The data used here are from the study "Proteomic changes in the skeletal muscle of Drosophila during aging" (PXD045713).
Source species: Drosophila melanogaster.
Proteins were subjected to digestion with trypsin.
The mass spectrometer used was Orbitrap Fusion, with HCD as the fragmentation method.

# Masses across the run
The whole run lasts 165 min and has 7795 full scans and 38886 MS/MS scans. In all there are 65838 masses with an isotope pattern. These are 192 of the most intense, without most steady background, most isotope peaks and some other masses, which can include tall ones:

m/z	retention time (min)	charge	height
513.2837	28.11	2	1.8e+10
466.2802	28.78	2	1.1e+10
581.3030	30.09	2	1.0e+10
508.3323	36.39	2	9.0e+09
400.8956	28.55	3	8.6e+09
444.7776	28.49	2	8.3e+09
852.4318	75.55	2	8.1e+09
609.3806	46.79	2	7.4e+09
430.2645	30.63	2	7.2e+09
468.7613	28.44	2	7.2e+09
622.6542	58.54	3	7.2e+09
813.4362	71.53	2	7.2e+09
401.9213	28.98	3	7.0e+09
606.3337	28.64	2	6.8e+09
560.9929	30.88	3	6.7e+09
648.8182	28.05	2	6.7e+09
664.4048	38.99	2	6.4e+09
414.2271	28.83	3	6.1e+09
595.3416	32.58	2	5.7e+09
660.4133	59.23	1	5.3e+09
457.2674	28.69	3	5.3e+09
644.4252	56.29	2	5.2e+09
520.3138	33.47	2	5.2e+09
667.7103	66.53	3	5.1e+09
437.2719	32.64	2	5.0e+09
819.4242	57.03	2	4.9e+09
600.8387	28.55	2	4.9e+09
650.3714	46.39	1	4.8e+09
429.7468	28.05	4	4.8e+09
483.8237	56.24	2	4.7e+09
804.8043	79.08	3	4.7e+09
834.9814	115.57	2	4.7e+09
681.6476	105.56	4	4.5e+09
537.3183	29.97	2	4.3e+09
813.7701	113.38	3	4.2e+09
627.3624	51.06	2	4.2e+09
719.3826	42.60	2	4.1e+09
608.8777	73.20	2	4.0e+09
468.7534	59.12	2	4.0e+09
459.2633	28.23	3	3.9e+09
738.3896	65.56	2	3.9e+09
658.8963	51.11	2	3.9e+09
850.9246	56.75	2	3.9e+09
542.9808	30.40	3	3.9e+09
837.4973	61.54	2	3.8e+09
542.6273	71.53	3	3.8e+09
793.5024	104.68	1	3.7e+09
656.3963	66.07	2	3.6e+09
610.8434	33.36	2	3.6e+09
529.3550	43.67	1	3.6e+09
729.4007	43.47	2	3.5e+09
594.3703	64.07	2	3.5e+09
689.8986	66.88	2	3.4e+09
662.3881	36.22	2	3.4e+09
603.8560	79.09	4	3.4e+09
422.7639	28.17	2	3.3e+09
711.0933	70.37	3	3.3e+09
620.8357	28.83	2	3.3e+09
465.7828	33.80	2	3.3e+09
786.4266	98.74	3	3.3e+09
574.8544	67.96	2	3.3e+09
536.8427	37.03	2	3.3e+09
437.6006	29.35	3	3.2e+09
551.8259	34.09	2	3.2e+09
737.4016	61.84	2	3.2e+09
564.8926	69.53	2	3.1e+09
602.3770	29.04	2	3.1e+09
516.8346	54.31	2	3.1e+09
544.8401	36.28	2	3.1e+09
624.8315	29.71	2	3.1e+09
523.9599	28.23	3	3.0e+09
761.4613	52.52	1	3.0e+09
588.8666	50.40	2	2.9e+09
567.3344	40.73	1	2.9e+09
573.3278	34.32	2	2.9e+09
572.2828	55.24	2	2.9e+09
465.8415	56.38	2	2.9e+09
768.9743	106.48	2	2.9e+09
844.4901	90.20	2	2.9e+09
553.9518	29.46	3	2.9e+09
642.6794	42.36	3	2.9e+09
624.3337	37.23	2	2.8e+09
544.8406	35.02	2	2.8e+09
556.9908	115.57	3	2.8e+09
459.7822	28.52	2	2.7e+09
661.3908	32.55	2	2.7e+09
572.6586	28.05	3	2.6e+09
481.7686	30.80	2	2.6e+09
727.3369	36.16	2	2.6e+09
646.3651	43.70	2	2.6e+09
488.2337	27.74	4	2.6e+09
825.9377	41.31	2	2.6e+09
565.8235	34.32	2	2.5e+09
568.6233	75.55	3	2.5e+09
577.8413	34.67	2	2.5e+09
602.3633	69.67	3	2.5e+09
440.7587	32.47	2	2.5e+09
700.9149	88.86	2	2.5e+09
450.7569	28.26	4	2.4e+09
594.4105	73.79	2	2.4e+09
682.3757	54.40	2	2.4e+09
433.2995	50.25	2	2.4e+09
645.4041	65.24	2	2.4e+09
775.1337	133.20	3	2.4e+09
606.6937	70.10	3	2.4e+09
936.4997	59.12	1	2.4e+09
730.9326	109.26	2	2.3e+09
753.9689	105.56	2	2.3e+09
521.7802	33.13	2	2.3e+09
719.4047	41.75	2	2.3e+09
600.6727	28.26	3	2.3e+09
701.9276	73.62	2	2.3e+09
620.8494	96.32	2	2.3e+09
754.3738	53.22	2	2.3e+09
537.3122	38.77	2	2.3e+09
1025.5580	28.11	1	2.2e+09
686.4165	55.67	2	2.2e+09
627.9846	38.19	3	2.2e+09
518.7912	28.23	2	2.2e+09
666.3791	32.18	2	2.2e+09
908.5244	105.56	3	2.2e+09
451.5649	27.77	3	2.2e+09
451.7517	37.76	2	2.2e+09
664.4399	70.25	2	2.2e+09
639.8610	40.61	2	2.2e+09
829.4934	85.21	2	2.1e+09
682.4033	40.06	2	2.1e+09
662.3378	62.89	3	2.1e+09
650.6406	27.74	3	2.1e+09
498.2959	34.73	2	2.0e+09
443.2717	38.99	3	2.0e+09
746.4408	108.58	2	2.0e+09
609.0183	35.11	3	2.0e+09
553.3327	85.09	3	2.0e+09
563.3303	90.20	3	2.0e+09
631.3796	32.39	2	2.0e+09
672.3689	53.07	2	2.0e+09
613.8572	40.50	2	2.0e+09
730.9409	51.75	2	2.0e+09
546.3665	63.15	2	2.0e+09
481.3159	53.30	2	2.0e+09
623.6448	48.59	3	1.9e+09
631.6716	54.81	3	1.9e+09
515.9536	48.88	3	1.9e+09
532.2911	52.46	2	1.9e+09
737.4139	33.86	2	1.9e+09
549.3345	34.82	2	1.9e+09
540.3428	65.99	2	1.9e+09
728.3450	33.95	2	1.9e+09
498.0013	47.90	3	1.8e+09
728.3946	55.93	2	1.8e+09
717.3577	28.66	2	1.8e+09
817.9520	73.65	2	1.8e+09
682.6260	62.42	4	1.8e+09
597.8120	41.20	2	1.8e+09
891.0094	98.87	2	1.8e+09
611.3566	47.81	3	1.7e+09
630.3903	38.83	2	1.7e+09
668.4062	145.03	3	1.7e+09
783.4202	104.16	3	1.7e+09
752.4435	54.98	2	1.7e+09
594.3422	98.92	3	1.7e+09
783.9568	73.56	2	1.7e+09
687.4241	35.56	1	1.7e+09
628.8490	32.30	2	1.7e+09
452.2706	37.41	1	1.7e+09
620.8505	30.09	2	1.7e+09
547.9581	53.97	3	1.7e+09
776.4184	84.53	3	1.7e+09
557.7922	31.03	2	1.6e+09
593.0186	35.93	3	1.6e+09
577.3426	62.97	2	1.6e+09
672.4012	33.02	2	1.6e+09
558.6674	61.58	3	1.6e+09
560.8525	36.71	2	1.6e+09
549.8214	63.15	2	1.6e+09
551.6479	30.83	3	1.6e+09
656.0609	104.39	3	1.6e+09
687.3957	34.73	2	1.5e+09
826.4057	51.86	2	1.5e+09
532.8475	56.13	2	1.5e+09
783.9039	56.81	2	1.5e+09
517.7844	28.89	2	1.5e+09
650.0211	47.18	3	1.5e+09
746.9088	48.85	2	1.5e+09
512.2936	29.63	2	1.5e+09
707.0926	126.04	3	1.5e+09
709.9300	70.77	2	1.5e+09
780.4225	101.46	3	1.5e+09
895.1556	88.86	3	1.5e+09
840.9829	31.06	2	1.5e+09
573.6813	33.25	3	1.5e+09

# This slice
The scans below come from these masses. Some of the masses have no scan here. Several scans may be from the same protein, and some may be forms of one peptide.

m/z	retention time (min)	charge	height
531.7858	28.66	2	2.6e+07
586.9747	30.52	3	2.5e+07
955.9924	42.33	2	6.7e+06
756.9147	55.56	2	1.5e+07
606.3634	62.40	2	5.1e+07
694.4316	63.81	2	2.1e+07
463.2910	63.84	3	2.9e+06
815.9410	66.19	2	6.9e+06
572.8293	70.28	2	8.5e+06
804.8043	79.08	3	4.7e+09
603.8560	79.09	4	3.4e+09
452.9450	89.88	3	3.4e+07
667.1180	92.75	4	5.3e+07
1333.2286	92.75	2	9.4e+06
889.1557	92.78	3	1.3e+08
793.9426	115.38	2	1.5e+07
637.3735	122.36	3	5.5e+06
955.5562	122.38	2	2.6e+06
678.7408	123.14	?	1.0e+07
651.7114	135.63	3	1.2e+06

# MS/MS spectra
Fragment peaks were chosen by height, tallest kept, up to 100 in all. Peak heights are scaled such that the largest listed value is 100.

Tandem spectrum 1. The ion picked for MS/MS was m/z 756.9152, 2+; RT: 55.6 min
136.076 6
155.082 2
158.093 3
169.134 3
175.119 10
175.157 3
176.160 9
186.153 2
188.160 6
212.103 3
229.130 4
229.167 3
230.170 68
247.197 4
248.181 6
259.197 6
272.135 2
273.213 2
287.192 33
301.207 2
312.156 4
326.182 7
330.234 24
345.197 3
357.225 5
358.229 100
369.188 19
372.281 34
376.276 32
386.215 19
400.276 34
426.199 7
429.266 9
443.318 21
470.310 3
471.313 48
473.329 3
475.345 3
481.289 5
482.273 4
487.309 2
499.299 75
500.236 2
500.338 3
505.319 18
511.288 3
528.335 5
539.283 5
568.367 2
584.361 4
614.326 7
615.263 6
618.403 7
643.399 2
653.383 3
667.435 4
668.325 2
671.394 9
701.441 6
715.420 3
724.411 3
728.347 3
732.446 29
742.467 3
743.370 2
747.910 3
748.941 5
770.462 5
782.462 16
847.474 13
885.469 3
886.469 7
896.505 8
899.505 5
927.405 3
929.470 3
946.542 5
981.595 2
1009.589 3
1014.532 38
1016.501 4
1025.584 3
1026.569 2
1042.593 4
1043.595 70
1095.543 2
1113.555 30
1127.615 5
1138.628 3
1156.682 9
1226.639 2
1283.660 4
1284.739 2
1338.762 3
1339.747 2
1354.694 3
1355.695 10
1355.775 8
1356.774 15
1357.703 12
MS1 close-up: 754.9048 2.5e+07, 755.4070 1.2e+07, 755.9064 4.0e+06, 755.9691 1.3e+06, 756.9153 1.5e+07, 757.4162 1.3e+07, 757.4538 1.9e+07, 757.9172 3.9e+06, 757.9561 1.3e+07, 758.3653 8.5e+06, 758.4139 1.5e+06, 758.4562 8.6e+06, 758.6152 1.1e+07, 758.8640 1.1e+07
Sequence: (tmt)-GLPSSVEDLPGGR
Confidence in the match: 99%
Also possible: nothing close
Protein: Argininosuccinate synthase (Ass, O97069)
Annotated peaks:
m/z 158.09: y(1)-NH3
m/z 175.12: y(1)
m/z 212.10: PGG internal
m/z 230.17: whole tag
m/z 259.20: a(1)
m/z 272.14: y(3)-NH3
m/z 287.19: b(1)
m/z 369.19: y(4)-NH3
m/z 372.28: a(2)
m/z 386.22: y(4)
m/z 400.28: b(2)
m/z 482.27: y(5)-NH3
m/z 499.30: y(5)
m/z 500.24: PSSVE internal
m/z 584.36: b(4)
m/z 614.33: y(6)
m/z 615.26: PSSVED internal
m/z 643.40: a(5)
m/z 653.38: b(5)-H2O
m/z 671.39: b(5)
m/z 742.47: a(6)
m/z 743.37: y(7)
m/z 747.91: p-H2O++
m/z 770.46: b(6)
m/z 899.51: b(7)
m/z 929.47: y(9)
m/z 1014.53: b(8)
m/z 1016.50: y(10)
m/z 1095.54: y(11)-H2O
m/z 1113.56: y(11)
m/z 1127.62: b(9)
m/z 1226.64: y(12)
Likely also present: (tmt)-QIPVDNIEK(tmt) (2+), giving y(1) 376.28, b(2) 471.31, y(2) 505.32, b(3) 568.37, y(3) 618.40, b(4) 667.44, y(4) 732.45, b(5) 782.46, y(5) 847.47, b(6) 896.51, y(6) 946.54, b(7) 1009.59, y(7) 1043.60, b(8) 1138.63, y(8) 1156.68

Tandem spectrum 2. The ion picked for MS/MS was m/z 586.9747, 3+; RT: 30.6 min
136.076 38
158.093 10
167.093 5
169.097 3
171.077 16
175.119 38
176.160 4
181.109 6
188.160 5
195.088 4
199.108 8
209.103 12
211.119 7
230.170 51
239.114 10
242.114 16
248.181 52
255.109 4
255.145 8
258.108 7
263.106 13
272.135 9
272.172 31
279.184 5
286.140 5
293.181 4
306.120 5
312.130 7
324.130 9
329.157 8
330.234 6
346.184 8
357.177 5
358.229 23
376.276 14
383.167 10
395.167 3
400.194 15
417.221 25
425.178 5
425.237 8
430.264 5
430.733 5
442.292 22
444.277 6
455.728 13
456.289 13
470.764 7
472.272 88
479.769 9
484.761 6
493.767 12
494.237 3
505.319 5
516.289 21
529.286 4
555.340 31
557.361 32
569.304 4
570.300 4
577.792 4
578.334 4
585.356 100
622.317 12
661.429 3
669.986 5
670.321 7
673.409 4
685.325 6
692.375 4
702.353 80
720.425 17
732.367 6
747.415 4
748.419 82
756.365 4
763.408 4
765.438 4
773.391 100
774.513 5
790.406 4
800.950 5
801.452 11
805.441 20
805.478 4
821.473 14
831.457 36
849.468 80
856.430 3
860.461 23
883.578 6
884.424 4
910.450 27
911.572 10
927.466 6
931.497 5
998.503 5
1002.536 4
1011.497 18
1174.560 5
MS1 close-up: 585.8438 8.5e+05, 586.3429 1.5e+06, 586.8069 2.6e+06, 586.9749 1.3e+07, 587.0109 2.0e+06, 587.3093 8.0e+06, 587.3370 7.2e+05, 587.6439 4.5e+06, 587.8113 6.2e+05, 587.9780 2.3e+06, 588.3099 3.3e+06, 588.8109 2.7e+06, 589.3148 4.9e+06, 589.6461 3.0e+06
Sequence: (tmt)-QNLYTHADAVAGNR
Confidence in the match: 99%
Also possible: nothing close
Protein: Ubiquitin-like modifier-activating enzyme ATG7 (Atg7, Q7JY94)
Annotated peaks:
m/z 136.08: immonium Y
m/z 158.09: y(1)-NH3
m/z 175.12: y(1)
m/z 181.11: HA-CO internal
m/z 209.10: HA internal
m/z 211.12: TH-CO internal
m/z 230.17: whole tag
m/z 239.11: TH internal
m/z 258.11: ADA internal
m/z 272.14: y(2)-NH3
m/z 286.14: DAV internal
m/z 324.13: HAD internal
m/z 329.16: y(3)-NH3
m/z 330.23: a(1)
m/z 346.18: y(3)
m/z 357.18: ADAV internal
m/z 358.23: b(1)
m/z 395.17: HADA internal
m/z 400.19: y(4)-NH3
m/z 417.22: y(4)
m/z 425.18: THAD internal
m/z 444.28: a(2)
m/z 455.73: y(9)++
m/z 472.27: b(2)
m/z 484.76: b(6)-H2O++
m/z 493.77: b(6)++
m/z 516.29: y(5)
m/z 529.29: b(7)++
m/z 557.36: a(3)
m/z 570.30: y(6)-NH3
m/z 577.79: b(8)-H2O++
m/z 585.36: b(3)
m/z 622.32: b(9)++
m/z 685.33: y(7)-NH3
m/z 702.35: y(7)
m/z 720.43: a(4)
m/z 748.42: b(4)
m/z 756.37: y(8)-NH3
m/z 773.39: y(8)
m/z 821.47: a(5)
m/z 831.46: b(5)-H2O
m/z 849.47: b(5)
m/z 910.45: y(9)
m/z 1011.50: y(10)
m/z 1174.56: y(11)

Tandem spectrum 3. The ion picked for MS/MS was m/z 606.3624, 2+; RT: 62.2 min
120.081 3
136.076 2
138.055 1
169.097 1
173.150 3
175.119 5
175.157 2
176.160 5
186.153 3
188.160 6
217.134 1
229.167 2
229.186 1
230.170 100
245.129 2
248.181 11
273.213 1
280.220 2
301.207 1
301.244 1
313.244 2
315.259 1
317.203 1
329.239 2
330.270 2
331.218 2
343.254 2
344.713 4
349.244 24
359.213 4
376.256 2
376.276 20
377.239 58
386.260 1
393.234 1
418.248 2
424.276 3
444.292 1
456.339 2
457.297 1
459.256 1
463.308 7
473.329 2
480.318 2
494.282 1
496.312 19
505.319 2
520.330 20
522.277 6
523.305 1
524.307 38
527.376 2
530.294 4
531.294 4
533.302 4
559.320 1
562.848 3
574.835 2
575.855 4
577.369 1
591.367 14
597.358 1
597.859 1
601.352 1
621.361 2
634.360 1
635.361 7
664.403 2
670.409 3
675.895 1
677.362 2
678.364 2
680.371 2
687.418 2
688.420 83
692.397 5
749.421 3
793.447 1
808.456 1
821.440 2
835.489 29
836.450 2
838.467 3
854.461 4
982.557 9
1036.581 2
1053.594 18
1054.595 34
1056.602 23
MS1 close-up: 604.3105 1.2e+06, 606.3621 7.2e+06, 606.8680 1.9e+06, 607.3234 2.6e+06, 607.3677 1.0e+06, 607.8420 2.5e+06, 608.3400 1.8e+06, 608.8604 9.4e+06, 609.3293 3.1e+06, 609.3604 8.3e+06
Sequence: (tmt)-FFPAGSK(tmt)
Confidence in the match: 99%
Also possible: nothing close
Protein: Protein disulfide-isomerase A6 homolog (CaBP1, Q9V438)
Annotated peaks:
m/z 120.08: immonium F
m/z 169.10: PA internal
m/z 217.13: FP-CO internal
m/z 230.17: whole tag
m/z 245.13: FP internal
m/z 344.71: y(5)++
m/z 349.24: a(1)
m/z 376.28: y(1)
m/z 377.24: b(1)
m/z 418.25: y(6)++
m/z 463.31: y(2)
m/z 496.31: a(2)
m/z 520.33: y(3)
m/z 524.31: b(2)
m/z 591.37: y(4)
m/z 597.36: p-H2O++
m/z 597.86: p-H2O++ isotope
m/z 621.36: b(3)
m/z 664.40: a(4)
m/z 670.41: y(5)-H2O
m/z 688.42: y(5)
m/z 692.40: b(4)
m/z 749.42: b(5)
m/z 808.46: a(6)
m/z 835.49: y(6)
m/z 836.45: b(6)

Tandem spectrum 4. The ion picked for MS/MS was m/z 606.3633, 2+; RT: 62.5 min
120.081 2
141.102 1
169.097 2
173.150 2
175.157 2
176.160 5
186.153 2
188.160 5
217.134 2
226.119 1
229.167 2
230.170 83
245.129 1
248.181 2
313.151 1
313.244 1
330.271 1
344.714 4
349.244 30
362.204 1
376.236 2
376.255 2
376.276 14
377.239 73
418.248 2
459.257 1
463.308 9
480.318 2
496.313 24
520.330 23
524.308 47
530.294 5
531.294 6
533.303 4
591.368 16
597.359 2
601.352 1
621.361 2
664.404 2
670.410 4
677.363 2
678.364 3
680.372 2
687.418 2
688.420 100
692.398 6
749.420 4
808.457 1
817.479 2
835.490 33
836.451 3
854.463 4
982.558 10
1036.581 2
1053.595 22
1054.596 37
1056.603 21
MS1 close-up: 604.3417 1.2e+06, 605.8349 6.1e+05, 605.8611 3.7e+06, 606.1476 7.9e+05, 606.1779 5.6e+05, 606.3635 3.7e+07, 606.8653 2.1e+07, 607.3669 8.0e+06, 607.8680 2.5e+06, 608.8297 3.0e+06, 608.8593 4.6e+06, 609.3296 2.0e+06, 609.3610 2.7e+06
The same precursor as scan 3 and at about the same time. Shared peaks include scan 3's y(1), y(2), y(3), y(4), y(5), y(5)++, y(6) and y(6)++.
Sequence: (tmt)-FFPAGSK(tmt)
Confidence in the match: 99%
Also possible: nothing close
Protein: Protein disulfide-isomerase A6 homolog (CaBP1, Q9V438)
Annotated peaks:
m/z 120.08: immonium F
m/z 141.10: PA-CO internal
m/z 169.10: PA internal
m/z 217.13: FP-CO internal
m/z 226.12: PAG internal
m/z 230.17: whole tag
m/z 245.13: FP internal
m/z 313.15: PAGS internal
m/z 344.71: y(5)++
m/z 349.24: a(1)
m/z 376.28: y(1)
m/z 377.24: b(1)
m/z 418.25: y(6)++
m/z 463.31: y(2)
m/z 496.31: a(2)
m/z 520.33: y(3)
m/z 524.31: b(2)
m/z 591.37: y(4)
m/z 597.36: p-H2O++
m/z 621.36: b(3)
m/z 664.40: a(4)
m/z 670.41: y(5)-H2O
m/z 688.42: y(5)
m/z 692.40: b(4)
m/z 749.42: b(5)
m/z 808.46: a(6)
m/z 817.48: y(6)-H2O
m/z 835.49: y(6)
m/z 836.45: b(6)

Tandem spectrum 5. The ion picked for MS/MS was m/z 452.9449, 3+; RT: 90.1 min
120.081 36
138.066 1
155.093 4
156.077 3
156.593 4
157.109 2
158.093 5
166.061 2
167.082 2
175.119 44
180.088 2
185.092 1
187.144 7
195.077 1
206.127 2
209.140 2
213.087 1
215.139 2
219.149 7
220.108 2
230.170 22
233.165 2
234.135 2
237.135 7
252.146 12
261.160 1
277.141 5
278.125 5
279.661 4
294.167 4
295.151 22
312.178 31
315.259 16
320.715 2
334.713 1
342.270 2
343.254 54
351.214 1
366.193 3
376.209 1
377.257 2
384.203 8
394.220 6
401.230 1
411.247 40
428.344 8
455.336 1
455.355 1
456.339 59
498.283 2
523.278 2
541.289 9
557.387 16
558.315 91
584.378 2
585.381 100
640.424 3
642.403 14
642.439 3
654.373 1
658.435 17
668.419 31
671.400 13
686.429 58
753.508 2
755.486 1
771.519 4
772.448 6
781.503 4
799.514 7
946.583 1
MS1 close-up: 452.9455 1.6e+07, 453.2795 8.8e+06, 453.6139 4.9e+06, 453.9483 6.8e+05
Sequence: (tmt)-LLETIFVHR
Confidence in the match: 99%
Also possible: nothing close
Protein: very-long-chain enoyl-CoA reductase (Sc2-RA, B6IDR5)
Annotated peaks:
m/z 120.08: immonium F
m/z 156.59: y(2)++
m/z 157.11: y(1)-H2O
m/z 158.09: y(1)-NH3
m/z 175.12: y(1)
m/z 187.14: TI-CO internal
m/z 206.13: y(3)++
m/z 209.14: VH-CO internal
m/z 215.14: TI internal
m/z 230.17: whole tag
m/z 233.17: IF-CO internal
m/z 237.14: VH internal
m/z 261.16: IF internal
m/z 279.66: y(4)++
m/z 294.17: y(2)-H2O
m/z 295.15: y(2)-NH3
m/z 312.18: y(2)
m/z 315.26: a(1)
m/z 343.25: b(1)
m/z 384.20: FVH internal
m/z 394.22: y(3)-NH3
m/z 411.25: y(3)
m/z 428.34: a(2)
m/z 456.34: b(2)
m/z 541.29: y(4)-NH3
m/z 557.39: a(3)
m/z 558.32: y(4)
m/z 585.38: b(3)
m/z 654.37: y(5)-NH3
m/z 658.44: a(4)
m/z 668.42: b(4)-H2O
m/z 671.40: y(5)
m/z 686.43: b(4)
m/z 771.52: a(5)
m/z 772.45: y(6)
m/z 781.50: b(5)-H2O
m/z 799.51: b(5)
m/z 946.58: b(6)

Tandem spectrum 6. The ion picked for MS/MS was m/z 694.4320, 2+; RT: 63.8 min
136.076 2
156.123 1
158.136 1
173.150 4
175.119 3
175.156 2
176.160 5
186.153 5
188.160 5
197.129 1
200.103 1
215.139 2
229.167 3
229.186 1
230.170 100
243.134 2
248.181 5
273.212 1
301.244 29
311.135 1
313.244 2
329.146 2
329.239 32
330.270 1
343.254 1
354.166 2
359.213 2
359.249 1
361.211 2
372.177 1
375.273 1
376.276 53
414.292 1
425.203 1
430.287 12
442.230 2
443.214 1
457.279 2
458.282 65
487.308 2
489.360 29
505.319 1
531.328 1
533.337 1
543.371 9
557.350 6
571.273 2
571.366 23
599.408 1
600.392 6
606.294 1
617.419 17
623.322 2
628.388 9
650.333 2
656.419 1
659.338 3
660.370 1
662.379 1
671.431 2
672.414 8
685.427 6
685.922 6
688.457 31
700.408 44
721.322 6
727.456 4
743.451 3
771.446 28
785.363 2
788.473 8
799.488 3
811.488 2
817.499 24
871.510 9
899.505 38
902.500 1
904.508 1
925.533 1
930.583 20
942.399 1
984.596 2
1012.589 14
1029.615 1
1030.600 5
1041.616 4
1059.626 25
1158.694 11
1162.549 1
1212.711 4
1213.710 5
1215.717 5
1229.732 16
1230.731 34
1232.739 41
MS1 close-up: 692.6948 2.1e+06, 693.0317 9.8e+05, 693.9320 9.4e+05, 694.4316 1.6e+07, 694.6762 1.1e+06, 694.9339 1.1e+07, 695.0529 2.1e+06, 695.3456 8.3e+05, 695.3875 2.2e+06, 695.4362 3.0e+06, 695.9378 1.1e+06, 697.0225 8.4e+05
Sequence: (tmt)-VEIEAQLK(tmt)
Confidence in the match: 99%
Also possible: nothing close
Protein: RE03989p (Dmel\CG6830, Q9VGJ8)
Annotated peaks:
m/z 200.10: AQ internal
m/z 215.14: EI-CO internal
m/z 230.17: whole tag
m/z 243.13: EI internal
m/z 301.24: a(1)
m/z 311.14: EAQ-H2O internal
m/z 329.15: EAQ internal
m/z 329.24: b(1)
m/z 354.17: EIE-H2O internal
m/z 359.25: y(1)-NH3
m/z 372.18: EIE internal
m/z 376.28: y(1)
m/z 430.29: a(2)
m/z 442.23: IEAQ internal
m/z 443.21: EIEA internal
m/z 457.28: y(6)-NH3++
m/z 458.28: b(2)
m/z 489.36: y(2)
m/z 543.37: a(3)
m/z 571.37: b(3)
m/z 599.41: y(3)-H2O
m/z 600.39: y(3)-NH3
m/z 617.42: y(3)
m/z 671.43: y(4)-NH3
m/z 672.41: a(4)
m/z 685.43: p-H2O++
m/z 685.92: p-NH3++
m/z 688.46: y(4)
m/z 700.41: b(4)
m/z 743.45: a(5)
m/z 771.45: b(5)
m/z 799.49: y(5)-H2O
m/z 817.50: y(5)
m/z 871.51: a(6)
m/z 899.51: b(6)
m/z 930.58: y(6)
m/z 984.60: a(7)
m/z 1012.59: b(7)
m/z 1041.62: y(7)-H2O
m/z 1059.63: y(7)

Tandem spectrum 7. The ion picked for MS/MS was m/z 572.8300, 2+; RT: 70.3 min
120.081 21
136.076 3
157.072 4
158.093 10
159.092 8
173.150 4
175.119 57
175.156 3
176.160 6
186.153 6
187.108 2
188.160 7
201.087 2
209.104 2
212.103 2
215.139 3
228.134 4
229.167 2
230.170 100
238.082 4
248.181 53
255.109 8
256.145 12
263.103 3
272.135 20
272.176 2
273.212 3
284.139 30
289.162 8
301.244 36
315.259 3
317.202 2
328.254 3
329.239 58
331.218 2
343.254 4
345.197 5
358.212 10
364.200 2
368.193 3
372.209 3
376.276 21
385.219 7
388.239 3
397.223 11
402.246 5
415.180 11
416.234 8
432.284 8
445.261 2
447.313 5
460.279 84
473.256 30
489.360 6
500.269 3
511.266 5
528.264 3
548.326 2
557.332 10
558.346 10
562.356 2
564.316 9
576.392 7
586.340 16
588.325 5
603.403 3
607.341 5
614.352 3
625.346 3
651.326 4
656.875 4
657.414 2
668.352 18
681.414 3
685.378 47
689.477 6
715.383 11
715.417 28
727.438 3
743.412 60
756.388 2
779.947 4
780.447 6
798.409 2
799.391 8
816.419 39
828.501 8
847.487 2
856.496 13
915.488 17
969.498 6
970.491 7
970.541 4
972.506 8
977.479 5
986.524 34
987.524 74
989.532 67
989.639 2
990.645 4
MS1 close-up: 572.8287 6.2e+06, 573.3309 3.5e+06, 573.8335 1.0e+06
Sequence: (tmt)-VMPWINR
Confidence in the match: 99%
Also possible: nothing close
Protein: RE03989p (Dmel\CG6830, Q9VGJ8)
Annotated peaks:
m/z 158.09: y(1)-NH3
m/z 159.09: immonium W
m/z 175.12: y(1)
m/z 230.17: whole tag
m/z 272.14: y(2)-NH3
m/z 289.16: y(2)
m/z 301.24: a(1)
m/z 329.24: b(1)
m/z 385.22: y(3)-NH3
m/z 397.22: PWI internal
m/z 402.25: y(3)
m/z 415.18: MPW internal
m/z 432.28: a(2)
m/z 460.28: b(2)
m/z 511.27: PWIN internal
m/z 528.26: MPWI internal
m/z 557.33: b(3)
m/z 564.32: p-NH3++
m/z 588.33: y(4)
m/z 668.35: y(5)-NH3
m/z 685.38: y(5)
m/z 715.42: a(4)
m/z 743.41: b(4)
m/z 799.39: y(6)-NH3
m/z 816.42: y(6)
m/z 828.50: a(5)
m/z 856.50: b(5)
m/z 970.54: b(6)

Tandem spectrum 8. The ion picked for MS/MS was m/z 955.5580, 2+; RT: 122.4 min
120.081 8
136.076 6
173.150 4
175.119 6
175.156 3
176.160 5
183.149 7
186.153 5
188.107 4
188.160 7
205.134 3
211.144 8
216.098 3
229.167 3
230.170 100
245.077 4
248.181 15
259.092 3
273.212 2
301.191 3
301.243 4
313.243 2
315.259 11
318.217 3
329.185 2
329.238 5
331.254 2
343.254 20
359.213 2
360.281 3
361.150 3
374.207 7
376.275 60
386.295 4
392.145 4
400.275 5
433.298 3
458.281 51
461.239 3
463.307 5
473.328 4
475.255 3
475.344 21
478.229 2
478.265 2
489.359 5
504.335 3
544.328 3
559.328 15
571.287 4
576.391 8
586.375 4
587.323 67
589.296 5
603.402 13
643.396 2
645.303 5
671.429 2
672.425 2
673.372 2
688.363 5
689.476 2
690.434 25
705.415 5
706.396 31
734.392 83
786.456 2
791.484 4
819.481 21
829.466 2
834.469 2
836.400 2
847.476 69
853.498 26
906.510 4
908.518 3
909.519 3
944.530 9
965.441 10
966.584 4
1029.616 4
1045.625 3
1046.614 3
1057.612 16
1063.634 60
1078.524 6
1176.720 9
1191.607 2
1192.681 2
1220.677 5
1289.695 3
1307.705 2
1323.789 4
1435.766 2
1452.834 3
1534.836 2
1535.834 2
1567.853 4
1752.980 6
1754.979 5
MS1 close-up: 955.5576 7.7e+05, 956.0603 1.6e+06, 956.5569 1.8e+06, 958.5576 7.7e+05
Sequence: (tmt)-LDEFLPIYSQVK(tmt)
Confidence in the match: 99%
Also possible: nothing close
Protein: Myosin light chain alkali (Mlc1, P06742)
Annotated peaks:
m/z 120.08: immonium F
m/z 136.08: immonium Y
m/z 183.15: LP-CO internal
m/z 211.14: LP internal
m/z 216.10: SQ internal
m/z 230.17: whole tag
m/z 245.08: DE internal
m/z 315.26: a(1)
m/z 343.25: b(1)
m/z 374.21: PIY internal
m/z 376.28: y(1)
m/z 392.15: DEF internal
m/z 458.28: b(2)
m/z 461.24: PIYS internal
m/z 475.34: y(2)
m/z 478.23: YSQV internal
m/z 559.33: a(3)
m/z 586.38: y(3)-NH3
m/z 587.32: b(3)
m/z 589.30: PIYSQ internal
m/z 603.40: y(3)
m/z 672.43: y(4)-H2O
m/z 688.36: PIYSQV internal
m/z 690.43: y(4)
m/z 706.40: a(4)
m/z 734.39: b(4)
m/z 819.48: a(5)
m/z 829.47: b(5)-H2O
m/z 847.48: b(5)
m/z 853.50: y(5)
m/z 944.53: b(6)
m/z 966.58: y(6)
m/z 1029.62: a(7)
m/z 1045.63: y(7)-H2O
m/z 1046.61: y(7)-NH3
m/z 1057.61: b(7)
m/z 1063.63: y(7)
m/z 1176.72: y(8)
m/z 1192.68: a(8)
m/z 1220.68: b(8)
m/z 1289.70: b(9)-H2O
m/z 1307.71: b(9)
m/z 1323.79: y(9)
m/z 1435.77: b(10)
m/z 1452.83: y(10)
m/z 1534.84: b(11)
m/z 1535.83: b(11) isotope
m/z 1567.85: y(11)

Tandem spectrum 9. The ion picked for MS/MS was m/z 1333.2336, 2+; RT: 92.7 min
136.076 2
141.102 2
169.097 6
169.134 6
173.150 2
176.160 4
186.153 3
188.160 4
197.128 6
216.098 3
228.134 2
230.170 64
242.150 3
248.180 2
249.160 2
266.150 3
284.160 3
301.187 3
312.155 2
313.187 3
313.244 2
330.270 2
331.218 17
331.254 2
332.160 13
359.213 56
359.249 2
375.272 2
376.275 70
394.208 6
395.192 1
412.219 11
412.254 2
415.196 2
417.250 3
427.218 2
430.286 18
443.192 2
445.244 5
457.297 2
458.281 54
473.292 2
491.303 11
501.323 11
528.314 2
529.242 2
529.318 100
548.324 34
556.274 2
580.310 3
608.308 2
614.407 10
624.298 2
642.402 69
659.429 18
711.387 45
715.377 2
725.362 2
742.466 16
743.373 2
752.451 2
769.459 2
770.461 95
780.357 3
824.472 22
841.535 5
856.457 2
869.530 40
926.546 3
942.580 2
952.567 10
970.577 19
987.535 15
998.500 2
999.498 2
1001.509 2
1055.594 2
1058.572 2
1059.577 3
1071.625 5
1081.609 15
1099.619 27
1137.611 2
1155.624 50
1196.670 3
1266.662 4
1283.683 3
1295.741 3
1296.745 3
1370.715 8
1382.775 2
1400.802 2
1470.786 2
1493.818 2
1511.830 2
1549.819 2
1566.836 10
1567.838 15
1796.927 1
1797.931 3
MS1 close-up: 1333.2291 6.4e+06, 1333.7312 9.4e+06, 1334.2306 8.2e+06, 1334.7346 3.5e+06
Sequence: (tmt)-EVALQVTEPVSQPAYIYGDK(tmt)
Confidence in the match: 99%
Also possible: nothing close
Protein: Papilin (Ppn, Q868Z9)
Annotated peaks:
m/z 136.08: immonium Y
m/z 141.10: PA-CO internal
m/z 169.10: PA internal
m/z 169.13: PV-CO internal
m/z 197.13: PV internal
m/z 216.10: SQ internal
m/z 228.13: QV internal
m/z 230.17: whole tag
m/z 242.15: LQ internal
m/z 266.15: PVS-H2O internal
m/z 284.16: PVS internal
m/z 313.19: ALQ internal
m/z 331.22: a(1)
m/z 332.16: PAY internal
m/z 359.21: b(1)
m/z 359.25: y(1)-NH3
m/z 376.28: y(1)
m/z 412.22: PVSQ internal
m/z 412.25: VALQ internal
m/z 427.22: VTEP internal
m/z 430.29: a(2)
m/z 445.24: PAYI internal
m/z 458.28: b(2)
m/z 473.29: y(2)-H2O
m/z 491.30: y(2)
m/z 501.32: a(3)
m/z 529.32: b(3)
m/z 548.32: y(3)
m/z 580.31: PVSQPA internal
m/z 608.31: PAYIY internal
m/z 614.41: a(4)
m/z 642.40: b(4)
m/z 711.39: y(4)
m/z 742.47: a(5)
m/z 752.45: b(5)-H2O
m/z 770.46: b(5)
m/z 824.47: y(5)
m/z 841.54: a(6)
m/z 869.53: b(6)
m/z 942.58: a(7)
m/z 952.57: b(7)-H2O
m/z 970.58: b(7)
m/z 987.54: y(6)
m/z 1058.57: y(7)
m/z 1059.58: y(7) isotope
m/z 1071.63: a(8)
m/z 1081.61: b(8)-H2O
m/z 1099.62: b(8)
m/z 1137.61: y(8)-H2O
m/z 1155.62: y(8)
m/z 1196.67: b(9)
m/z 1266.66: y(9)-NH3
m/z 1283.68: y(9)
m/z 1295.74: b(10)
m/z 1296.75: b(10) isotope
m/z 1370.72: y(10)
m/z 1382.78: b(11)
m/z 1493.82: b(12)-NH3
m/z 1549.82: y(12)-NH3
m/z 1566.84: y(12)
m/z 1567.84: y(12) isotope
m/z 1796.93: y(14)
m/z 1797.93: y(14) isotope

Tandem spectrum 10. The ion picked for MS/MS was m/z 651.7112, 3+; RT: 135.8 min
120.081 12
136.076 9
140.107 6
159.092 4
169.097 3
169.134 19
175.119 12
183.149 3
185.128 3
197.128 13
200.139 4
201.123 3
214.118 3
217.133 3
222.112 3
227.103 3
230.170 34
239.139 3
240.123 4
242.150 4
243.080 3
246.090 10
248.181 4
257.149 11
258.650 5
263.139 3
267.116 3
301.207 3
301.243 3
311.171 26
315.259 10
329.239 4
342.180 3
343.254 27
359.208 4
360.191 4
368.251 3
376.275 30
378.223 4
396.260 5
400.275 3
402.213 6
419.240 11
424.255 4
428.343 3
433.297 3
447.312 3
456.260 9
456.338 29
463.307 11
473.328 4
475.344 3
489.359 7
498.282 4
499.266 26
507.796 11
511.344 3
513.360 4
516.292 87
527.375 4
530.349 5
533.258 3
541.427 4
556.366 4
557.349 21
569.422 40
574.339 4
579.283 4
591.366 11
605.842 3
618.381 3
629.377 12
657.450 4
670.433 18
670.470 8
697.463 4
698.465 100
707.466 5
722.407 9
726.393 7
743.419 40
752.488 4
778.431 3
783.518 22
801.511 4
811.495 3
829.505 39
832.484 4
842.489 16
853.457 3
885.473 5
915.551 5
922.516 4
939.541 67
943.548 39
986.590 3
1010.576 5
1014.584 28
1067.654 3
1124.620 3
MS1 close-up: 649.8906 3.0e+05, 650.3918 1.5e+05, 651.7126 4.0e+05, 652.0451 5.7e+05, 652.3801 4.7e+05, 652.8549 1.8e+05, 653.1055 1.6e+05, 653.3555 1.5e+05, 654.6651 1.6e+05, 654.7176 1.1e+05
Sequence: (tmt)-ILLEMNAPVNIPPFR
Confidence in the match: 99%
Also possible: nothing close
Protein: Molybdenum cofactor synthesis protein cinnamon (cin, P39205)
Annotated peaks:
m/z 120.08: immonium F
m/z 169.10: AP internal
m/z 169.13: PV-CO internal
m/z 175.12: y(1)
m/z 197.13: PV internal
m/z 214.12: VN internal
m/z 230.17: whole tag
m/z 246.09: MN internal
m/z 258.65: y(4)++
m/z 311.17: PVN internal
m/z 315.26: a(1)
m/z 342.18: PPF internal
m/z 343.25: b(1)
m/z 402.21: y(3)-NH3
m/z 419.24: y(3)
m/z 424.26: PVNI internal
m/z 428.34: a(2)
m/z 456.34: b(2)
m/z 498.28: y(4)-H2O
m/z 499.27: y(4)-NH3
m/z 516.29: y(4)
m/z 541.43: a(3)
m/z 569.42: b(3)
m/z 629.38: y(5)
m/z 670.47: a(4)
m/z 698.47: b(4)
m/z 726.39: y(6)-NH3
m/z 743.42: y(6)
m/z 801.51: a(5)
m/z 811.50: b(5)-H2O
m/z 829.51: b(5)
m/z 842.49: y(7)
m/z 915.55: a(6)
m/z 922.52: y(8)-NH3
m/z 939.54: y(8)
m/z 943.55: b(6)
m/z 986.59: a(7)
m/z 1010.58: y(9)
m/z 1014.58: b(7)
m/z 1124.62: y(10)

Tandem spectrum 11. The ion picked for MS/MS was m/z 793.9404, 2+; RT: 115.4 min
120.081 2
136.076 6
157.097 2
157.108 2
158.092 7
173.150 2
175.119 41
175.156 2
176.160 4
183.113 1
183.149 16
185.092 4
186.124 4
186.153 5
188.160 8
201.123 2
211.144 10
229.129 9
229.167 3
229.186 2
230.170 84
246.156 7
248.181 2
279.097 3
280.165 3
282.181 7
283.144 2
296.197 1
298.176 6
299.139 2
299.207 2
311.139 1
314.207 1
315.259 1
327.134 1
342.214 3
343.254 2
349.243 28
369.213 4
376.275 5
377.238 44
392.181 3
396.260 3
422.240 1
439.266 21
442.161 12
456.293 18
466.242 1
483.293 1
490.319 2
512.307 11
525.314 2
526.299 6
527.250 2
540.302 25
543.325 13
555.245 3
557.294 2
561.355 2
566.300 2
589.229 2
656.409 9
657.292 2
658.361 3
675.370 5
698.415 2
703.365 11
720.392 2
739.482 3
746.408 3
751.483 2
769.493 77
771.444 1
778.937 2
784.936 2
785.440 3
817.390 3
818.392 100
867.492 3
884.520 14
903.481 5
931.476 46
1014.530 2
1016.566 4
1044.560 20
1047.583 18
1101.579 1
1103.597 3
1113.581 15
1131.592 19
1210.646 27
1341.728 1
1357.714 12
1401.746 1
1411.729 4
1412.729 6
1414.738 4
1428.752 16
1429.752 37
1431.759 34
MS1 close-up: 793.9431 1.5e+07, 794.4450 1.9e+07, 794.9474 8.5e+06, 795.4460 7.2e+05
Sequence: (tmt)-FYYDLLSPIAR
Confidence in the match: 99%
Also possible: nothing close
Protein: FI16621p1 (CG30005-RA, H0RNE2)
Annotated peaks:
m/z 120.08: immonium F
m/z 136.08: immonium Y
m/z 157.10: SP-CO internal
m/z 157.11: y(1)-H2O
m/z 158.09: y(1)-NH3
m/z 175.12: y(1)
m/z 183.11: LS-H2O internal
m/z 183.15: PI-CO internal
m/z 185.09: SP internal
m/z 201.12: LS internal
m/z 211.14: PI internal
m/z 229.13: y(2)-NH3
m/z 230.17: whole tag
m/z 246.16: y(2)
m/z 279.10: YD internal
m/z 280.17: LSP-H2O internal
m/z 282.18: PIA internal
m/z 296.20: LLS-H2O internal
m/z 298.18: LSP internal
m/z 299.14: YY-CO internal
m/z 314.21: LLS internal
m/z 327.13: YY internal
m/z 342.21: y(3)-NH3
m/z 349.24: a(1)
m/z 369.21: SPIA internal
m/z 377.24: b(1)
m/z 392.18: YDL internal
m/z 439.27: y(4)-NH3
m/z 442.16: YYD internal
m/z 456.29: y(4)
m/z 512.31: a(2)
m/z 525.31: y(5)-H2O
m/z 526.30: y(5)-NH3
m/z 540.30: b(2)
m/z 543.33: y(5)
m/z 555.25: YYDL internal
m/z 656.41: y(6)
m/z 675.37: a(3)
m/z 703.37: b(3)
m/z 751.48: y(7)-H2O
m/z 769.49: y(7)
m/z 784.94: p-H2O++
m/z 785.44: p-H2O++ isotope
m/z 818.39: b(4)
m/z 867.49: y(8)-NH3
m/z 884.52: y(8)
m/z 903.48: a(5)
m/z 931.48: b(5)
m/z 1016.57: a(6)
m/z 1044.56: b(6)
m/z 1047.58: y(9)
m/z 1103.60: a(7)
m/z 1113.58: b(7)-H2O
m/z 1131.59: b(7)
m/z 1210.65: y(10)
m/z 1341.73: b(9)

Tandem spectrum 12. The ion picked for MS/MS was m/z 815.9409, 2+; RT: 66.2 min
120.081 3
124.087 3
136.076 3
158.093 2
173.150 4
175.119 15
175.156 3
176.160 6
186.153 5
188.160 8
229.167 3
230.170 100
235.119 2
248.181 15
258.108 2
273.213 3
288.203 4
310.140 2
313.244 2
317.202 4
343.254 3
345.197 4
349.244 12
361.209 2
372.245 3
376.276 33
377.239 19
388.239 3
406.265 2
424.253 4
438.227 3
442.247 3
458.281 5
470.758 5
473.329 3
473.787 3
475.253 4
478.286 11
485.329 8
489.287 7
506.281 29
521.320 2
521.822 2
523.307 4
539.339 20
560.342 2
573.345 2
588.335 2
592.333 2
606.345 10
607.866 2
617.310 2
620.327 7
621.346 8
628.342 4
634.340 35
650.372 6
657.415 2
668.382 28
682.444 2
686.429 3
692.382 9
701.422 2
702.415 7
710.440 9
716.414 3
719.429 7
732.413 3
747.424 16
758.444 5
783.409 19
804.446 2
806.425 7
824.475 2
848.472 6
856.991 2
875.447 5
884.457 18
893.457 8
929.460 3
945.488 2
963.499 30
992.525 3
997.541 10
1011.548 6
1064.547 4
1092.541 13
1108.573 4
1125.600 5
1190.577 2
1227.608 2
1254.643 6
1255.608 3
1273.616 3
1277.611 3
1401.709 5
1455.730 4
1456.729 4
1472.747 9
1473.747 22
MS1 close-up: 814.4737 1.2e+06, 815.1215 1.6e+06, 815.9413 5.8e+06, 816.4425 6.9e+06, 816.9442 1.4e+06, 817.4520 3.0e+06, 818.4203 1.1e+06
Sequence: (tmt)-FEQLTDEYK(tmt)
Confidence in the match: 99%
Also possible: nothing close
Protein: FI16621p1 (CG30005-RA, H0RNE2)
Annotated peaks:
m/z 120.08: immonium F
m/z 136.08: immonium Y
m/z 230.17: whole tag
m/z 258.11: EQ internal
m/z 349.24: a(1)
m/z 376.28: y(1)
m/z 377.24: b(1)
m/z 478.29: a(2)
m/z 506.28: b(2)
m/z 539.34: y(2)
m/z 606.35: a(3)
m/z 617.31: b(3)-NH3
m/z 634.34: b(3)
m/z 650.37: y(3)-H2O
m/z 668.38: y(3)
m/z 719.43: a(4)
m/z 747.42: b(4)
m/z 783.41: y(4)
m/z 848.47: b(5)
m/z 884.46: y(5)
m/z 945.49: b(6)-H2O
m/z 963.50: b(6)
m/z 997.54: y(6)
m/z 1064.55: a(7)
m/z 1092.54: b(7)
m/z 1108.57: y(7)-NH3
m/z 1125.60: y(7)
m/z 1227.61: a(8)
m/z 1254.64: y(8)
m/z 1255.61: b(8)

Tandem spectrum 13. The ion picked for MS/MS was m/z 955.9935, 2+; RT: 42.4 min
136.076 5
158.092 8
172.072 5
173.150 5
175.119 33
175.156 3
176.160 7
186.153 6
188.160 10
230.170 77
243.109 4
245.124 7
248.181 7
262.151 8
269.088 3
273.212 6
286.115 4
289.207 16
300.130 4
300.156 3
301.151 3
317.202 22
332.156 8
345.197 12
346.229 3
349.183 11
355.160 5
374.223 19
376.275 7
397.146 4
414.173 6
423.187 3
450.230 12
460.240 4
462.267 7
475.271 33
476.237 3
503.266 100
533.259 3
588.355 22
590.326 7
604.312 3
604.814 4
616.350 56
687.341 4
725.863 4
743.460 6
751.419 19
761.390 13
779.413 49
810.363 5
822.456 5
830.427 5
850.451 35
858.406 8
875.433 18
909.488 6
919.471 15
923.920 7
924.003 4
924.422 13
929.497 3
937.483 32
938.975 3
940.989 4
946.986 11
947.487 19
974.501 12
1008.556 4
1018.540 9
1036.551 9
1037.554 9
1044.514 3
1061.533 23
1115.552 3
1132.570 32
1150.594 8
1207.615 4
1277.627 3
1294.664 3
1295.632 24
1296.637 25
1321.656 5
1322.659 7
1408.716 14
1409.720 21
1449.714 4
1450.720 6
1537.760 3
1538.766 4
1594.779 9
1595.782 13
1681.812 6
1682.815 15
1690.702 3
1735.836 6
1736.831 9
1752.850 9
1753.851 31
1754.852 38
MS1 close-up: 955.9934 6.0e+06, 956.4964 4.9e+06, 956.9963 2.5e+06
Sequence: (tmt)-SGELYASVNGNQISSR
Confidence in the match: 99%
Also possible: nothing close
Protein: Molybdenum cofactor synthesis protein cinnamon (cin, P39205)
Annotated peaks:
m/z 136.08: immonium Y
m/z 158.09: y(1)-NH3
m/z 172.07: NG internal
m/z 175.12: y(1)
m/z 230.17: whole tag
m/z 243.11: NQ internal
m/z 245.12: y(2)-NH3
m/z 262.15: y(2)
m/z 286.12: NGN internal
m/z 289.21: a(1)
m/z 300.13: GNQ internal
m/z 300.16: GEL internal
m/z 301.15: SVN internal
m/z 317.20: b(1)
m/z 332.16: y(3)-NH3
m/z 346.23: a(2)
m/z 349.18: y(3)
m/z 374.22: b(2)
m/z 414.17: NGNQ internal
m/z 462.27: y(4)
m/z 475.27: a(3)
m/z 503.27: b(3)
m/z 588.36: a(4)
m/z 590.33: y(5)
m/z 616.35: b(4)
m/z 687.34: y(6)-NH3
m/z 751.42: a(5)
m/z 761.39: y(7)
m/z 779.41: b(5)
m/z 822.46: a(6)
m/z 850.45: b(6)
m/z 858.41: y(8)-NH3
m/z 875.43: y(8)
m/z 909.49: a(7)
m/z 919.47: b(7)-H2O
m/z 937.48: b(7)
m/z 946.99: p-H2O++
m/z 947.49: p-NH3++
m/z 974.50: y(9)
m/z 1008.56: a(8)
m/z 1018.54: b(8)-H2O
m/z 1036.55: b(8)
m/z 1037.55: b(8) isotope
m/z 1044.51: y(10)-NH3
m/z 1061.53: y(10)
m/z 1115.55: y(11)-NH3
m/z 1132.57: y(11)
m/z 1150.59: b(9)
m/z 1207.62: b(10)
m/z 1277.63: y(12)-H2O
m/z 1295.63: y(12)
m/z 1296.64: y(12) isotope
m/z 1321.66: b(11)
m/z 1322.66: b(11) isotope
m/z 1408.72: y(13)
m/z 1409.72: y(13) isotope
m/z 1449.71: b(12)
m/z 1450.72: b(12) isotope
m/z 1537.76: y(14)
m/z 1538.77: y(14) isotope
m/z 1594.78: y(15)
m/z 1595.78: y(15) isotope

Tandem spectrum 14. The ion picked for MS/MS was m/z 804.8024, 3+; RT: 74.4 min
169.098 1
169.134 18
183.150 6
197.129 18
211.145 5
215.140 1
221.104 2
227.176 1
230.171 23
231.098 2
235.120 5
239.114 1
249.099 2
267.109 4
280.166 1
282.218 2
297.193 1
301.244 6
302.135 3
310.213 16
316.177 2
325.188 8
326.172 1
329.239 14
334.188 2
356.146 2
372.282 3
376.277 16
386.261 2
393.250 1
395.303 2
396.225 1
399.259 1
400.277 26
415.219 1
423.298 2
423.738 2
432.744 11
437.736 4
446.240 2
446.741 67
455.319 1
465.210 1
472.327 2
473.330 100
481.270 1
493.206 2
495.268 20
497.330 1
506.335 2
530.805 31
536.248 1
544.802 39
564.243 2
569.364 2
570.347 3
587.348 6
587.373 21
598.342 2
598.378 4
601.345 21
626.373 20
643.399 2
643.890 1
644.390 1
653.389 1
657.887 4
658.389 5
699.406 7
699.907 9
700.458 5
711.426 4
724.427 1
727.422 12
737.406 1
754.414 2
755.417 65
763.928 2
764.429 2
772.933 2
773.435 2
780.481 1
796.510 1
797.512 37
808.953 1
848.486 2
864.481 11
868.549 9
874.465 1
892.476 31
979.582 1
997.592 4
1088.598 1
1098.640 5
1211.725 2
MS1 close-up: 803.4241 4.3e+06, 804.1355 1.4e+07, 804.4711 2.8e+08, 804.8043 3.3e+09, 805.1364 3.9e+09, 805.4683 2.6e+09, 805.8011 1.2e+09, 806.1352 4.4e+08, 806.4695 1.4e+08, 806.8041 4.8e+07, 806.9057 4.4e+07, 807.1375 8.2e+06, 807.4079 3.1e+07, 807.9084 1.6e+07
Sequence: (tmt)-VAPEEHPVLLTEAPLNPK(tmt)
Confidence in the match: 99%
Also possible: nothing close
Protein: Actin-87E (Act87E, P10981) (or a close relative)
Annotated peaks:
m/z 169.10: AP internal
m/z 169.13: PV-CO internal
m/z 183.15: PL-CO internal
m/z 197.13: PV internal
m/z 211.15: PL internal
m/z 215.14: LT internal
m/z 227.18: LL internal
m/z 230.17: whole tag
m/z 231.10: TE internal
m/z 235.12: HP internal
m/z 239.11: EH-CO internal
m/z 249.10: EH-H2O internal
m/z 267.11: EH internal
m/z 301.24: a(1)
m/z 302.14: TEA internal
m/z 310.21: PVL internal
m/z 325.19: PLN internal
m/z 329.24: b(1)
m/z 334.19: HPV internal
m/z 356.15: PEE internal
m/z 372.28: a(2)
m/z 376.28: y(1)
m/z 396.23: APLN internal
m/z 399.26: y(5)++
m/z 400.28: b(2)
m/z 415.22: LTEA internal
m/z 423.30: PVLL internal
m/z 437.74: b(6)-H2O++
m/z 446.74: b(6)++
m/z 455.32: y(2)-H2O
m/z 473.33: y(2)
m/z 493.21: PEEH internal
m/z 495.27: b(7)++
m/z 497.33: b(3)
m/z 544.80: b(8)++
m/z 569.36: y(3)-H2O
m/z 570.35: y(3)-NH3
m/z 587.37: y(3)
m/z 598.38: a(4)
m/z 601.35: b(9)++
m/z 626.37: b(4)
m/z 653.39: PVLLTE internal
m/z 657.89: b(10)++
m/z 658.39: b(10)++ isotope
m/z 699.41: b(11)-H2O++
m/z 699.91: b(11)-H2O++ isotope
m/z 700.46: y(4)
m/z 727.42: a(5)
m/z 737.41: b(5)-H2O
m/z 755.42: b(5)
m/z 763.93: b(12)-H2O++
m/z 764.43: b(12)-H2O++ isotope
m/z 772.93: b(12)++
m/z 773.44: b(12)++ isotope
m/z 780.48: y(5)-NH3
m/z 797.51: y(5)
m/z 864.48: a(6)
m/z 868.55: y(6)
m/z 874.47: b(6)-H2O
m/z 892.48: b(6)
m/z 979.58: y(7)-H2O
m/z 997.59: y(7)
m/z 1088.60: b(8)
m/z 1098.64: y(8)
m/z 1211.73: y(9)

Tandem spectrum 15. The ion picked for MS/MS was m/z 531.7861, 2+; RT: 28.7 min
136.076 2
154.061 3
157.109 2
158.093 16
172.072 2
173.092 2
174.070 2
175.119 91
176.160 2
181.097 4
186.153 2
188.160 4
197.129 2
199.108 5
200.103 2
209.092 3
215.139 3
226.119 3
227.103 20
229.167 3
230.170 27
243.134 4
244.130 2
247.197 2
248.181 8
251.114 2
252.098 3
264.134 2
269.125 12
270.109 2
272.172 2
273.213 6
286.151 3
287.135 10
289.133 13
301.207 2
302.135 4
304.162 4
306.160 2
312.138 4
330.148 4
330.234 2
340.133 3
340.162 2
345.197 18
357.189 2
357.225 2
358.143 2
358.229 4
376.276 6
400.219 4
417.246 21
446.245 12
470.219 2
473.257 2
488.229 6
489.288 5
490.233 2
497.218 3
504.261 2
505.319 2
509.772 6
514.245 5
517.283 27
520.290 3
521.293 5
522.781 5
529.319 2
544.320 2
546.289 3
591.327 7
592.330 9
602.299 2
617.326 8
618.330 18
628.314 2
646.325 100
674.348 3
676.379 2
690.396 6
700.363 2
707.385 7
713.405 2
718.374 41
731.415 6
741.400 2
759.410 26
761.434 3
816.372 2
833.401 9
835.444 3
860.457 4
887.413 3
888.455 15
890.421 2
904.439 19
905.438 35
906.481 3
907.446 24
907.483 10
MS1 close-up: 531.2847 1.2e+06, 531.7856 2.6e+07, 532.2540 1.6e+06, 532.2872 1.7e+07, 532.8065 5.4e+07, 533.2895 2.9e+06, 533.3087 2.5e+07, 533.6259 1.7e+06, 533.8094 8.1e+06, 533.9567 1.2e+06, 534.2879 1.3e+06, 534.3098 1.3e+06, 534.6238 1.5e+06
Sequence: (tmt)-DTAEIER
Confidence in the match: 99%
Also possible: nothing close
Protein: Uncharacterized protein, isoform G (CG14261, A0A0B4LHR8)
Annotated peaks:
m/z 157.11: y(1)-H2O
m/z 158.09: y(1)-NH3
m/z 173.09: TA internal
m/z 175.12: y(1)
m/z 215.14: EI-CO internal
m/z 230.17: whole tag
m/z 243.13: EI internal
m/z 286.15: y(2)-H2O
m/z 287.14: y(2)-NH3
m/z 302.14: TAE internal
m/z 304.16: y(2)
m/z 345.20: b(1)
m/z 400.22: y(3)-NH3
m/z 417.25: y(3)
m/z 446.25: b(2)
m/z 489.29: a(3)
m/z 517.28: b(3)
m/z 522.78: p-H2O++
m/z 546.29: y(4)
m/z 617.33: y(5)
m/z 618.33: a(4)
m/z 628.31: b(4)-H2O
m/z 646.33: b(4)
m/z 700.36: y(6)-H2O
m/z 718.37: y(6)
m/z 731.42: a(5)
m/z 741.40: b(5)-H2O
m/z 759.41: b(5)
m/z 860.46: a(6)
m/z 888.46: b(6)

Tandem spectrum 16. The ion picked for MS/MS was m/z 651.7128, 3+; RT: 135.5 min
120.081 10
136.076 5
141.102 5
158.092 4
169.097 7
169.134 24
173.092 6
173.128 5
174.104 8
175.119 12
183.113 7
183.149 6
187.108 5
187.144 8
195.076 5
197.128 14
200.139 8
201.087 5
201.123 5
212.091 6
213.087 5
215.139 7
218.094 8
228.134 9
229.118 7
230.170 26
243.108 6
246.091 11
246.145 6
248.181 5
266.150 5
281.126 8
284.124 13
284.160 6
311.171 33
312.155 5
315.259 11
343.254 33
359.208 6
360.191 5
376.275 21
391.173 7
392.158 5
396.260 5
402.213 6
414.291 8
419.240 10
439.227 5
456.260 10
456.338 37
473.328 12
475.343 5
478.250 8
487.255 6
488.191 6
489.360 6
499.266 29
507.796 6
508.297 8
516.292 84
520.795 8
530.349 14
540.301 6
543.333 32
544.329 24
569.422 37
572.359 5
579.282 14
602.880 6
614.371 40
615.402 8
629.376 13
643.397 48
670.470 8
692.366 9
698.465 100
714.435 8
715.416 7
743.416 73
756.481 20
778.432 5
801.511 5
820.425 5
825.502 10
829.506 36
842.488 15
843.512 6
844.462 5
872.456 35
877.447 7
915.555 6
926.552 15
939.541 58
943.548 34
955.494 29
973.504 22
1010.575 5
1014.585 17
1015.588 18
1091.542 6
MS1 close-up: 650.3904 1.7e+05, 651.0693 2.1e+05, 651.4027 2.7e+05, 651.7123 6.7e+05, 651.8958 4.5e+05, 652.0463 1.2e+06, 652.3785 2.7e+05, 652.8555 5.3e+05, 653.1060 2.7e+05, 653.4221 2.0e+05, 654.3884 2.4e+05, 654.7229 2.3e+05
Same precursor as scan 10 and at about the same time. Shared peaks include that scan's y(1), y(3), y(4), y(5), y(6), y(7), y(8) and y(9).
Sequence: (tmt)-ILLEMNAPVNIPPFR
Confidence in the match: 99%
Also possible: nothing close
Protein: Molybdenum cofactor synthesis protein cinnamon (cin, P39205)
Annotated peaks:
m/z 120.08: immonium F
m/z 141.10: AP-CO internal
m/z 158.09: y(1)-NH3
m/z 169.10: AP internal
m/z 169.13: PV-CO internal
m/z 175.12: y(1)
m/z 197.13: PV internal
m/z 200.14: NI-CO internal
m/z 218.09: MN-CO internal
m/z 228.13: NI internal
m/z 230.17: whole tag
m/z 246.09: MN internal
m/z 311.17: PVN internal
m/z 315.26: a(1)
m/z 343.25: b(1)
m/z 402.21: y(3)-NH3
m/z 419.24: y(3)
m/z 456.34: b(2)
m/z 487.26: LLEM internal
m/z 499.27: y(4)-NH3
m/z 516.29: y(4)
m/z 569.42: b(3)
m/z 629.38: y(5)
m/z 670.47: a(4)
m/z 698.47: b(4)
m/z 743.42: y(6)
m/z 801.51: a(5)
m/z 829.51: b(5)
m/z 842.49: y(7)
m/z 915.56: a(6)
m/z 939.54: y(8)
m/z 943.55: b(6)
m/z 1010.58: y(9)
m/z 1014.59: b(7)
m/z 1015.59: b(7) isotope

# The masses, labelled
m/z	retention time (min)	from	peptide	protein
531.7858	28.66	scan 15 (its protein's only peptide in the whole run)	(tmt)-DTAEIER	Uncharacterized protein, isoform G (A0A0B4LHR8) (rests on one peptide)
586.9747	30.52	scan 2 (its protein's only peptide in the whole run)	(tmt)-QNLYTHADAVAGNR	Atg7 (rests on one peptide)
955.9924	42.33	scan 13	(tmt)-SGELYASVNGNQISSR	cin
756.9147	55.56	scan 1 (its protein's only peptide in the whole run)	(tmt)-GLPSSVEDLPGGR	Ass (rests on one peptide)
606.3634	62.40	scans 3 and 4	(tmt)-FFPAGSK(tmt)	CaBP1
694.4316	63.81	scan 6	(tmt)-VEIEAQLK(tmt)	RE03989p (Q9VGJ8)
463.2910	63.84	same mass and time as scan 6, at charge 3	(tmt)-VEIEAQLK(tmt)	RE03989p (Q9VGJ8)
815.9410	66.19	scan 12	(tmt)-FEQLTDEYK(tmt)	FI16621p1 (H0RNE2)
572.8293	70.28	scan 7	(tmt)-VMPWINR	RE03989p (Q9VGJ8)
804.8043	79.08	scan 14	(tmt)-VAPEEHPVLLTEAPLNPK(tmt)	Act87E (or a close relative)
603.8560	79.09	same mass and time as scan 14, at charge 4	(tmt)-VAPEEHPVLLTEAPLNPK(tmt)	Act87E (or a close relative)
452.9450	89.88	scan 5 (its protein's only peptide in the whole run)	(tmt)-LLETIFVHR	Sc2-RA (rests on one peptide)
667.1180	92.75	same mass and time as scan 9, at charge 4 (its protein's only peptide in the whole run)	(tmt)-EVALQVTEPVSQPAYIYGDK(tmt)	Ppn (rests on one peptide)
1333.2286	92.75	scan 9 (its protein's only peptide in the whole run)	(tmt)-EVALQVTEPVSQPAYIYGDK(tmt)	Ppn (rests on one peptide)
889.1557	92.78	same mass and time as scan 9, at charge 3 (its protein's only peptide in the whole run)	(tmt)-EVALQVTEPVSQPAYIYGDK(tmt)	Ppn (rests on one peptide)
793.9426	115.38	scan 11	(tmt)-FYYDLLSPIAR	FI16621p1 (H0RNE2)
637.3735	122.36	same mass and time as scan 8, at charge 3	(tmt)-LDEFLPIYSQVK(tmt)	Mlc1
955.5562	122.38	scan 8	(tmt)-LDEFLPIYSQVK(tmt)	Mlc1
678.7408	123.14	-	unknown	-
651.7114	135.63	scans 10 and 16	(tmt)-ILLEMNAPVNIPPFR	cin

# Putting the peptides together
- Scans 6 and 7: 2 peptides of RE03989p (Dmel\CG6830, Q9VGJ8). These scans cover residues 527-534 and 872-878 of its 891 residues.
- Scans 10, 13 and 16: 2 peptides of Molybdenum cofactor synthesis protein cinnamon (cin, P39205). These scans cover residues 221-235 and 543-558 of its 601 residues.
- Scans 11 and 12: 2 peptides of FI16621p1 (CG30005-RA, H0RNE2). These scans cover residues 26-36 and 59-67 of its 247 residues.